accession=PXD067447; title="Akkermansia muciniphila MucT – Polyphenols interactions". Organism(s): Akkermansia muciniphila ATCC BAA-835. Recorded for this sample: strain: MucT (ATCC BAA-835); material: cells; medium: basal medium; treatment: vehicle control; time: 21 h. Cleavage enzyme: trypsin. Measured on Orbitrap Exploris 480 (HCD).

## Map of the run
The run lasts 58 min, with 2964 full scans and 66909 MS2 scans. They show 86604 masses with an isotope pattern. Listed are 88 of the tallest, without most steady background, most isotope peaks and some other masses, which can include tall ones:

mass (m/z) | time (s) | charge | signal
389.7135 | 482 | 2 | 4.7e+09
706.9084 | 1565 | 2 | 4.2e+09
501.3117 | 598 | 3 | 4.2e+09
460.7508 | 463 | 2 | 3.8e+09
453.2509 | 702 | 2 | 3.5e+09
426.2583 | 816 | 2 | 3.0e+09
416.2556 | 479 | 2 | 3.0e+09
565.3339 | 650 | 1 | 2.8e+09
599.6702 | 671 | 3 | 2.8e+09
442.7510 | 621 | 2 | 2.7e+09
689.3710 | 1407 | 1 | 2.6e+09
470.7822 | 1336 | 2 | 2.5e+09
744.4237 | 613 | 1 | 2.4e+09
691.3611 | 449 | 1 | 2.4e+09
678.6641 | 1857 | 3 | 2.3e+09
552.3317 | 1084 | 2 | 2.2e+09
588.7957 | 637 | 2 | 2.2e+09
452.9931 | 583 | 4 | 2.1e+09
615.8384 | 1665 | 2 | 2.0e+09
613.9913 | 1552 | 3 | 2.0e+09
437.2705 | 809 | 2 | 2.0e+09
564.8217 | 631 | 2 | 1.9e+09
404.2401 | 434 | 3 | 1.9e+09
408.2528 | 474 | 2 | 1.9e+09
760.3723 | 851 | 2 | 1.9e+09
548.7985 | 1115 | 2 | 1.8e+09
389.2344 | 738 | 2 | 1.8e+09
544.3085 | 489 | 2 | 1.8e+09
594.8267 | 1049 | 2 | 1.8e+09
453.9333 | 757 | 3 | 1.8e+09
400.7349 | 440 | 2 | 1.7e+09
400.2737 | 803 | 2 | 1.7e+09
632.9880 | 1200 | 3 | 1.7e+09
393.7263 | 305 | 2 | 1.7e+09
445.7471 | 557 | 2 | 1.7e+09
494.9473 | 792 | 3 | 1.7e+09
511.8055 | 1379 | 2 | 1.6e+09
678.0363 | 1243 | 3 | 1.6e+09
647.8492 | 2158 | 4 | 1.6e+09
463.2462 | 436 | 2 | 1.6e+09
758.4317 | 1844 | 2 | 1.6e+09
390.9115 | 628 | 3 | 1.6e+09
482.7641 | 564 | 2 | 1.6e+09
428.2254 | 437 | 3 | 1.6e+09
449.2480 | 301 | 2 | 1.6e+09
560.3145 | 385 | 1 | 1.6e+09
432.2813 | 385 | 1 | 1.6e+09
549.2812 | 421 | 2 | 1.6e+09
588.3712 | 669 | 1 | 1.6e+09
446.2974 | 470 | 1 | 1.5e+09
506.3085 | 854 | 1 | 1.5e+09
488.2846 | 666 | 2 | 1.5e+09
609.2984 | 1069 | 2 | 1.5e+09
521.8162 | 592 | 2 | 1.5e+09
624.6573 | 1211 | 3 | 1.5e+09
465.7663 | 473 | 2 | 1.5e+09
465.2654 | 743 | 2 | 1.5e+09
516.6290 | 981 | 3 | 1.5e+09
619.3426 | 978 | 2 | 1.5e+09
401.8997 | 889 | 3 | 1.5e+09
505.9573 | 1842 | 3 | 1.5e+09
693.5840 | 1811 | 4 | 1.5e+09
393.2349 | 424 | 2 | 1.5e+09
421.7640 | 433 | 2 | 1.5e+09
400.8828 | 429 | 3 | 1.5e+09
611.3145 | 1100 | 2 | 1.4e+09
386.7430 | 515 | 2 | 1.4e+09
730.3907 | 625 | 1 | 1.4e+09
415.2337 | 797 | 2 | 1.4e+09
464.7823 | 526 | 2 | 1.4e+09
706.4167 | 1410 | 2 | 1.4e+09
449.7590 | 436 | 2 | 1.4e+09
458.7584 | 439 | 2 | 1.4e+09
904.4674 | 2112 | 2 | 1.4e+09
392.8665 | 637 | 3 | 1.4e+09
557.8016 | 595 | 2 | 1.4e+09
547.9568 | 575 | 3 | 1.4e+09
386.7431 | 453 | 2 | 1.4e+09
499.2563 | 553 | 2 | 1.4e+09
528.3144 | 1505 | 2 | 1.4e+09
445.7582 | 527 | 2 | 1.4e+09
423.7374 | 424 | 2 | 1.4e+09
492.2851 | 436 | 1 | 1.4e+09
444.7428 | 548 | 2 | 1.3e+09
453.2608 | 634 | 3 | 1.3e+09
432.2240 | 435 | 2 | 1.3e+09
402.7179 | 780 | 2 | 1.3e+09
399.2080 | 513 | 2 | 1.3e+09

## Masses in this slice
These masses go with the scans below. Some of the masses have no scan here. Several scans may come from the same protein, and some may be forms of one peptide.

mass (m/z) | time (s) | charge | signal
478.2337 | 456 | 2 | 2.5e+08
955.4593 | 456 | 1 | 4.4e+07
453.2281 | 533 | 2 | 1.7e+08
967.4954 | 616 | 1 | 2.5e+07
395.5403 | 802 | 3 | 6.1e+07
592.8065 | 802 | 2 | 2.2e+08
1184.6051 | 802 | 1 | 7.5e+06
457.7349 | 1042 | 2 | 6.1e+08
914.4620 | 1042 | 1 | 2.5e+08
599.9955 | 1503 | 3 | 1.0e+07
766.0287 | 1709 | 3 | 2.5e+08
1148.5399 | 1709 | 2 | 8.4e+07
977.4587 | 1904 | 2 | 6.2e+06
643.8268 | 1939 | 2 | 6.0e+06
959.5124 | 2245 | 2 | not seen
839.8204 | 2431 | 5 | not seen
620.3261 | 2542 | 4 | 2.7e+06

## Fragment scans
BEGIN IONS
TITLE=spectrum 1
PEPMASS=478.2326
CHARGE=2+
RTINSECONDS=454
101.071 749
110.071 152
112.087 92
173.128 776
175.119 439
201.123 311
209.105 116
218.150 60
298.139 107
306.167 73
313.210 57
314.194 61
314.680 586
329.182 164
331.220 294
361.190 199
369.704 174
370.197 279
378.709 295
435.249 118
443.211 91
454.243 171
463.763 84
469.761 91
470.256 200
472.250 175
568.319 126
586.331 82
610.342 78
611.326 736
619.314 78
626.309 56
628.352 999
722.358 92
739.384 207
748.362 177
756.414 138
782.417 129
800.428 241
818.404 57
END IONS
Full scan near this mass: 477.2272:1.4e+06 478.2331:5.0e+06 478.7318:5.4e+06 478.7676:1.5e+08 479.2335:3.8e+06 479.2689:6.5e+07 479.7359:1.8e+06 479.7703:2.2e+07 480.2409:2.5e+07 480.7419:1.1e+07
Annotation: 175.119 (y1 +R), 818.404 (y7), 101.071 (imm(Q)), 110.071 (imm(H)), 112.087 (imm(R-NH3))
Leading candidate: HDVSDQVR
Estimated confidence: 0.90

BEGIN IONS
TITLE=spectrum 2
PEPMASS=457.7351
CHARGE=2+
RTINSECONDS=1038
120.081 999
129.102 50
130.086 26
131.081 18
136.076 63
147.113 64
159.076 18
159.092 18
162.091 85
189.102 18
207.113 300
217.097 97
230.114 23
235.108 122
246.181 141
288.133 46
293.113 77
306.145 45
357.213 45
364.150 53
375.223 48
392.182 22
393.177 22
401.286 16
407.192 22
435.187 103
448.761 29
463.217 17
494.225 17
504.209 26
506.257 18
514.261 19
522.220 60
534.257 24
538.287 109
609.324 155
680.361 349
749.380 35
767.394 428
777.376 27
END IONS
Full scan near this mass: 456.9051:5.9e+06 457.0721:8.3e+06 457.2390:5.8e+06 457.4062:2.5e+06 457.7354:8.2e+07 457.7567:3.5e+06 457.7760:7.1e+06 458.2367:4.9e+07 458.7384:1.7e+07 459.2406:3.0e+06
Annotation: 147.113 (y1 +K), 246.181 (y2 +V), 375.223 (y3 +E), 538.287 (y4 +Y), 609.324 (y5 +A), 680.361 (y6 +A), 767.394 (y7 +S), 235.108 (b2 +FS), 306.145 (b3 +A), 129.102 (y1-H2O), 130.086 (y1-NH3), 357.213 (y3-H2O), 749.380 (y7-H2O), 217.097 (b2-H2O), 288.133 (b3-H2O), 207.113 (a2), 131.081 (internal SA-CO), 159.076 (internal SA), 230.114 (internal SAA), 293.113 (internal YE), 364.150 (internal AYE), 392.182 (internal YEV), 393.177 (internal SAAY), 435.187 (internal AAYE), 463.217 (internal AYEV), 120.081 (imm(F)), 136.076 (imm(Y))
Leading candidate: FSAAYEVK
Estimated confidence: 0.99

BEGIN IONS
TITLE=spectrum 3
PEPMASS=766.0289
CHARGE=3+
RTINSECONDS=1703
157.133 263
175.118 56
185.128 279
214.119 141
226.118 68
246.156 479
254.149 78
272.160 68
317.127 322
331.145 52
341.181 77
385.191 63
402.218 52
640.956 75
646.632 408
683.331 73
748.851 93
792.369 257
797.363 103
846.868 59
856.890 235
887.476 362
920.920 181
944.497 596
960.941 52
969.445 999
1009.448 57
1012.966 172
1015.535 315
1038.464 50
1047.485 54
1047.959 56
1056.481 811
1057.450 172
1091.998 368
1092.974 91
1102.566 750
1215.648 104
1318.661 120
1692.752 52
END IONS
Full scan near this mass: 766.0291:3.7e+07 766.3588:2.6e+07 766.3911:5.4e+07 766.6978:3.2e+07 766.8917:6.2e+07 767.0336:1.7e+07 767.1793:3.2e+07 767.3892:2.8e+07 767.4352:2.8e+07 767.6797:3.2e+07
Annotation: 175.118 (y1 +R), 246.156 (y2 +A), 797.363 (y7), 1009.448 (y9 +PD), 683.331 (y12²⁺ +LSR), 748.851 (y13²⁺ +M), 792.369 (y14²⁺ +S), 856.890 (y15²⁺ +E), 920.920 (y16²⁺ +Q), 969.445 (y17²⁺ +P), 1012.966 (y18²⁺ +S), 1056.481 (y19²⁺ +S), 1091.998 (y20²⁺ +A), 185.128 (b2 +IA), 272.160 (b3 +S), 960.941 (y17-NH3²⁺), 1047.485 (y19-H2O²⁺), 1047.959 (y19-NH3²⁺), 254.149 (b3-H2O), 341.181 (b4-H2O), 157.133 (a2), 226.118 (internal PQ)
Leading candidate: IASSPQESMLSRPDFSMADAR
Estimated confidence: 0.99
Probably mixed in: VNCISAGPMQTLAAR/2 at m/z 766.39, with 214.119 (b2), 317.127 (b3), 887.476 (y8), 944.497 (y9), 1015.535 (y10), 1102.566 (y11), 1215.648 (y12), 1318.661 (y13)

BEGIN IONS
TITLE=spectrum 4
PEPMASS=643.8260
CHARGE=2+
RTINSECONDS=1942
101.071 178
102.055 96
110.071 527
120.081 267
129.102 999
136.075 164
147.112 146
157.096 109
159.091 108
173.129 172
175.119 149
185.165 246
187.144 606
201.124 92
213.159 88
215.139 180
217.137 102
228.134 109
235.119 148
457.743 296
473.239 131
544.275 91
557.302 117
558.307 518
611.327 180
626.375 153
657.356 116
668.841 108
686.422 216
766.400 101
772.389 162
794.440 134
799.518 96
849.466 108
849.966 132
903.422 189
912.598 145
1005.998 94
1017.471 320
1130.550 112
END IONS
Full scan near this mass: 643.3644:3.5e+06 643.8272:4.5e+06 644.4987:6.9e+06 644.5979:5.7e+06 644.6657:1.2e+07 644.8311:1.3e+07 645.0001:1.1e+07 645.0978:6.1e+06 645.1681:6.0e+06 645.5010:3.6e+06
Annotation: 147.112 (y1 +K), 473.239 (y3 +YY), 544.275 (y4 +A), 657.356 (y5 +L), 772.389 (y6 +D), 903.422 (y7 +M), 1017.471 (y8 +N), 1130.550 (y9 +I), 157.096 (b2 +GV), 129.102 (a2), 136.075 (imm(Y))
Leading candidate: GVINMDLAYYK
Estimated confidence: 0.99

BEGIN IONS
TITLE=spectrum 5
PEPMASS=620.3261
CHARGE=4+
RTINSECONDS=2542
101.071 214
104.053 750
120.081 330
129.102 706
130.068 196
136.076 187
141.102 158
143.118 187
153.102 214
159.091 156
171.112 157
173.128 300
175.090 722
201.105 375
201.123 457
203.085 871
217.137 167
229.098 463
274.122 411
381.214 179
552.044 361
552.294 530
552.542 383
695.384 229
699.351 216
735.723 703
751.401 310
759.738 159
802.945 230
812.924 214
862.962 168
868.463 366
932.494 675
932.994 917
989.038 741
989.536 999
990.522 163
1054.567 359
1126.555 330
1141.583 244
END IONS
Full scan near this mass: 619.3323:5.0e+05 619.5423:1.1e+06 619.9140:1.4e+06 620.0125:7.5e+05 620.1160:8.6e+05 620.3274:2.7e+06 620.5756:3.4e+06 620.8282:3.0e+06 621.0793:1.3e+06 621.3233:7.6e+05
Annotation: 381.214 (y3 +AYK), 695.384 (y5 +WK), 802.945 (y13²⁺), 868.463 (y14²⁺ +M), 932.494 (y15²⁺ +Q), 989.038 (y16²⁺ +I), 735.723 (y18³⁺ +PM), 552.044 (y18⁴⁺), 203.085 (b2 +MA), 274.122 (b3 +A), 129.102 (y1-H2O), 175.090 (a2), 101.071 (imm(Q)), 104.053 (imm(M)), 136.076 (imm(Y)), 159.091 (imm(W)), 552.294 (y18⁴⁺ iso1), 552.542 (y18⁴⁺ iso2), 932.994 (y15²⁺ iso1), 989.536 (y16²⁺ iso1)
Leading candidate: MAAPMIQMARPTIEELWKAYK
Estimated confidence: 0.90

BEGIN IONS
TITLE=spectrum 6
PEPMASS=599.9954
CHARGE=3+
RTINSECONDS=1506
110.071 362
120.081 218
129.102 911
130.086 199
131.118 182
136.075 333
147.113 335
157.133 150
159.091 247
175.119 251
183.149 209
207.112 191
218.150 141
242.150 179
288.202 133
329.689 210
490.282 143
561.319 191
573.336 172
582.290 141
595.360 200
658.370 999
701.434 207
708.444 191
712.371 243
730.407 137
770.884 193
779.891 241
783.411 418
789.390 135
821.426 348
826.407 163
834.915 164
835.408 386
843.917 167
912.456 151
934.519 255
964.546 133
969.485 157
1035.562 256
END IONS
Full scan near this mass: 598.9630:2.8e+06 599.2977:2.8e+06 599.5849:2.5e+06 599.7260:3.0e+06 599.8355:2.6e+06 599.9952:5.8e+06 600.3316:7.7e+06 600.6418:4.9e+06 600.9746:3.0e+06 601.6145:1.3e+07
Annotation: 147.113 (y1 +K), 218.150 (y2 +A), 573.336 (y6), 701.434 (y7 +K), 207.112 (b4²⁺), 712.371 (b7 +LGE), 783.411 (b8 +A), 969.485 (b9 +W), 129.102 (y1-H2O), 130.086 (y1-NH3), 242.150 (internal ALG), 159.091 (imm(W))
Leading candidate: NRAALGEAWQKVANAAK
Estimated confidence: 0.99

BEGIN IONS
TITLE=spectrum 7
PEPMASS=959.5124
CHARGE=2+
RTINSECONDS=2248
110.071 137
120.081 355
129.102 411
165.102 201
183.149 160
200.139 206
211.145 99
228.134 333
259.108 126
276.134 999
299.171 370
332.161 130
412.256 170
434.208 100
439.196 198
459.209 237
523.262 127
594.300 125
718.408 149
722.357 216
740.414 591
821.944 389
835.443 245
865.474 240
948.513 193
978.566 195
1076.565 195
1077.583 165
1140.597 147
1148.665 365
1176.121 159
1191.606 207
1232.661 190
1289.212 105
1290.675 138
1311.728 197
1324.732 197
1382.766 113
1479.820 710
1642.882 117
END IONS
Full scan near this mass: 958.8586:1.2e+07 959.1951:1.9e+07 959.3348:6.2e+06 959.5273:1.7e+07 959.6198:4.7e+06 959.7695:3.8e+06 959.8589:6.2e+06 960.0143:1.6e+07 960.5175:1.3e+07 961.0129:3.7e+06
Annotation: 718.408 (y7), 865.474 (y8 +F), 978.566 (y9 +L), 1148.665 (y11 +GL), 1311.728 (y12 +Y), 1382.766 (y13 +A), 1479.820 (y14 +P), 740.414 (y14²⁺), 1642.882 (y15 +Y), 821.944 (y15²⁺), 276.134 (b2 +FQ), 439.196 (b3 +Y), 129.102 (y1-H2O), 259.108 (b2-NH3), 200.139 (internal KA), 332.161 (internal YPA), 120.081 (imm(F))
Leading candidate: FQYPAYGLLFADKASVK
Estimated confidence: 0.99
Probably mixed in: NLAIIAHVDHGKTTLVDQLLQAGGAYR/3 at m/z 958.86, with 228.134 (b2), 299.171 (b3), 412.256 (b4), 523.262 (y5), 594.300 (y6), 722.357 (y7), 835.443 (y8), 1191.606 (y11), 1290.675 (y12)

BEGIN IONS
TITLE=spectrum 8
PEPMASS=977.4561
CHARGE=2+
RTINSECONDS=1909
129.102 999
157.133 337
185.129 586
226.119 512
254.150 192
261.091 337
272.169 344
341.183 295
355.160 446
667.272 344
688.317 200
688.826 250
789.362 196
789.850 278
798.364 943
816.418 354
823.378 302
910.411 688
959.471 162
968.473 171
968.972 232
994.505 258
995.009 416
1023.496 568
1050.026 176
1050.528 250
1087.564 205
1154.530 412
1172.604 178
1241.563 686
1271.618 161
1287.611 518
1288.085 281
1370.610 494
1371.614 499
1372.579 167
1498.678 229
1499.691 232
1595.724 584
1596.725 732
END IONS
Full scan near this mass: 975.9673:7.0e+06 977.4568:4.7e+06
Relative to scan 3, this peptide measures about 342.17 Da lighter. Shared peaks include that scan's b2. Shifted by that mass, divided by the ion's charge: that scan's y9 to 667.272 (y6 here), y17²⁺ to 798.364 (y14²⁺ here).
Annotation: 667.272 (y6), 823.378 (y7 +R), 910.411 (y8 +S), 1023.496 (y9 +L), 1154.530 (y10 +M), 1241.563 (y11 +S), 1370.610 (y12 +E), 1498.678 (y13 +Q), 1595.724 (y14 +P), 798.364 (y14²⁺), 185.129 (b2 +IA), 789.362 (y14-H2O²⁺), 789.850 (y14-NH3²⁺), 254.150 (b3-H2O), 341.183 (b4-H2O), 157.133 (a2), 226.119 (internal PQ), 355.160 (internal PQE), 1371.614 (y12 iso1), 1499.691 (y13 iso1), 1596.725 (y14 iso1)
Leading candidate: IASSPQESMLSRPDFSMA
Estimated confidence: 0.99

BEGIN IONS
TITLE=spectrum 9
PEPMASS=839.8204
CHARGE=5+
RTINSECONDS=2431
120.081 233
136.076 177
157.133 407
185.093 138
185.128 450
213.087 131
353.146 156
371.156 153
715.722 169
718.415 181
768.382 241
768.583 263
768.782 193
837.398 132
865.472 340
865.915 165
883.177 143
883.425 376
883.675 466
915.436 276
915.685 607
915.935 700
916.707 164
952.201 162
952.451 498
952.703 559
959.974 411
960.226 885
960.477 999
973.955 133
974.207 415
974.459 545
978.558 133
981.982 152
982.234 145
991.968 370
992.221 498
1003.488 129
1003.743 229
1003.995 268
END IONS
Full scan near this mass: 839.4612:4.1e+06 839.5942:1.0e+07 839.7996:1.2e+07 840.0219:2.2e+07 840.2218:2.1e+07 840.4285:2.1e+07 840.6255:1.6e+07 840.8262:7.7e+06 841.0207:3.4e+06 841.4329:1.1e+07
Against scan 7, the neutral mass is about 2277.06 Da heavier. Recurring here: scan 7's y7, y8 and y9.
Annotation: 718.415 (y7), 865.472 (y8 +F), 978.558 (y9 +L), 715.722 (y19³⁺), 185.128 (b2 +IA), 157.133 (a2), 120.081 (imm(F)), 136.076 (imm(Y))
Leading candidate: IASSPQESMLSRPDFSMADARFQYPAYGLLFADKASVK
Estimated confidence: 0.60

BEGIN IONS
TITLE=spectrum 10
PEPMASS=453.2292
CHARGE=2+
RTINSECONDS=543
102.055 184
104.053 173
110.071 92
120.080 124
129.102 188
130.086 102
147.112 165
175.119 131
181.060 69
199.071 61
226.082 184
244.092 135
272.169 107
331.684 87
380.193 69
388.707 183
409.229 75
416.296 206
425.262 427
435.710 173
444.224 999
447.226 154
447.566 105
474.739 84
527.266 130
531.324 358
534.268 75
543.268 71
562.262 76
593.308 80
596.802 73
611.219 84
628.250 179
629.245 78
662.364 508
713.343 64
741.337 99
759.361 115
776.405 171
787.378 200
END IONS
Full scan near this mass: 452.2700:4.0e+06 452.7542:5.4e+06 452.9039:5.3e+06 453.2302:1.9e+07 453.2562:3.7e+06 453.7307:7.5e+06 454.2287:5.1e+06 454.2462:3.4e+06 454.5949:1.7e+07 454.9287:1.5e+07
Annotation: 147.112 (y1 +K), 416.296 (y3 +RL), 531.324 (y4 +D), 662.364 (y5 +M), 331.684 (y5²⁺), 776.405 (y6 +N), 388.707 (y6²⁺), 244.092 (b2 +EN), 129.102 (y1-H2O), 130.086 (y1-NH3), 380.193 (y6-NH3²⁺), 226.082 (b2-H2O), 628.250 (b5-H2O), 741.337 (b6-H2O), 102.055 (a1), 444.224 (precursor-H2O²⁺), 104.053 (imm(M))
Leading candidate: ENMDRLK
Estimated confidence: 0.99

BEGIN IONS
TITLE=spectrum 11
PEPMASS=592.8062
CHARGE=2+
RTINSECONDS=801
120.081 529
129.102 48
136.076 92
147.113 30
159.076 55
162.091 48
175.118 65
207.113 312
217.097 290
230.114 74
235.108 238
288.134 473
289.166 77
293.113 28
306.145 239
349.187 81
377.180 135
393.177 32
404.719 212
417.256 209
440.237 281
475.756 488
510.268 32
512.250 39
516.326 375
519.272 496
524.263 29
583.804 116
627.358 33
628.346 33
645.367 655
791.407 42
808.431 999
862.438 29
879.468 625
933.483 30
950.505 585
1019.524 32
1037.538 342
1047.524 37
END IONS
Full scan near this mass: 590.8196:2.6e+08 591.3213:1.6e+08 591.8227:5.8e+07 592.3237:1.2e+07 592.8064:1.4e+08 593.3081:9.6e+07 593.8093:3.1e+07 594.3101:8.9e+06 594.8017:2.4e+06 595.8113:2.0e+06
Against scan 2, this peptide measures about 270.14 Da heavier. Shared peaks include scan 2's b2 and b3. Moved by the same mass: scan 2's y1 to 417.256 (y3 here), y2 to 516.326 (y4 here), y3 to 645.367 (y5 here), y4 to 808.431 (y6 here), y5 to 879.468 (y7 here).
Annotation: 175.118 (y1 +R), 417.256 (y3 +KN), 516.326 (y4 +V), 645.367 (y5 +E), 808.431 (y6 +Y), 404.719 (y6²⁺), 879.468 (y7 +A), 440.237 (y7²⁺), 950.505 (y8 +A), 475.756 (y8²⁺), 1037.538 (y9 +S), 519.272 (y9²⁺), 235.108 (b2 +FS), 306.145 (b3 +A), 377.180 (b4 +A), 627.358 (y5-H2O), 628.346 (y5-NH3), 791.407 (y6-NH3), 862.438 (y7-NH3), 933.483 (y8-NH3), 1019.524 (y9-H2O), 510.268 (y9-H2O²⁺), 217.097 (b2-H2O), 288.134 (b3-H2O), 207.113 (a2), 349.187 (a4), 583.804 (precursor-H2O²⁺), 159.076 (internal SA), 230.114 (internal SAA), 293.113 (internal YE), 393.177 (internal SAAY), 120.081 (imm(F)), 136.076 (imm(Y))
Leading candidate: FSAAYEVKNR
Estimated confidence: 0.99

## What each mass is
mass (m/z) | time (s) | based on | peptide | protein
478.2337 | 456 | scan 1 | HDVSDQVR | Uncharacterized protein (B2UNY1)
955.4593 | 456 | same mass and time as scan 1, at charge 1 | HDVSDQVR | Uncharacterized protein (B2UNY1)
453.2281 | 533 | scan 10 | ENMDRLK | Uncharacterized protein (B2UNY1)
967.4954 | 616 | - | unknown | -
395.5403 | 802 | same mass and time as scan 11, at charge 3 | FSAAYEVKNR | Uncharacterized protein (B2UNY1)
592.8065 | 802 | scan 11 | FSAAYEVKNR | Uncharacterized protein (B2UNY1)
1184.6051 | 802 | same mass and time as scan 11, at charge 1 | FSAAYEVKNR | Uncharacterized protein (B2UNY1)
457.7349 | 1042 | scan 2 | FSAAYEVK | Uncharacterized protein (B2UNY1)
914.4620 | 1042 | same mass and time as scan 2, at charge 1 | FSAAYEVK | Uncharacterized protein (B2UNY1)
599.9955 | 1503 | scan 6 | NRAALGEAWQKVANAAK | Uncharacterized protein (B2UNY1)
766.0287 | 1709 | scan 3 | IASSPQESMLSRPDFSMADAR | Uncharacterized protein (B2UNY1)
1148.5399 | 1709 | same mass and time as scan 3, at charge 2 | IASSPQESMLSRPDFSMADAR | Uncharacterized protein (B2UNY1)
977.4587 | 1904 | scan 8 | IASSPQESMLSRPDFSMA | Uncharacterized protein (B2UNY1)
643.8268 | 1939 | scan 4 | GVINMDLAYYK | Uncharacterized protein (B2UNY1)
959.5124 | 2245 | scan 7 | FQYPAYGLLFADKASVK | Uncharacterized protein (B2UNY1)
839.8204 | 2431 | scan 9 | IASSPQESMLSRPDFSMADARFQYPAYGLLFADKASVK (uncertain) | Uncharacterized protein (B2UNY1), if the peptide is right
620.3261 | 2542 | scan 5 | MAAPMIQMARPTIEELWKAYK | Uncharacterized protein (B2UNY1)

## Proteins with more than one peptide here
- Scans 1, 2, 3, 4, 5, 6, 7, 8, 10 and 11: 10 peptides of Uncharacterized protein (Amuc_0513, B2UNY1). These scans cover residues 292-298, 334-382, 511-539 and 571-595 of its 733 residues. Scan 9 may belong here too.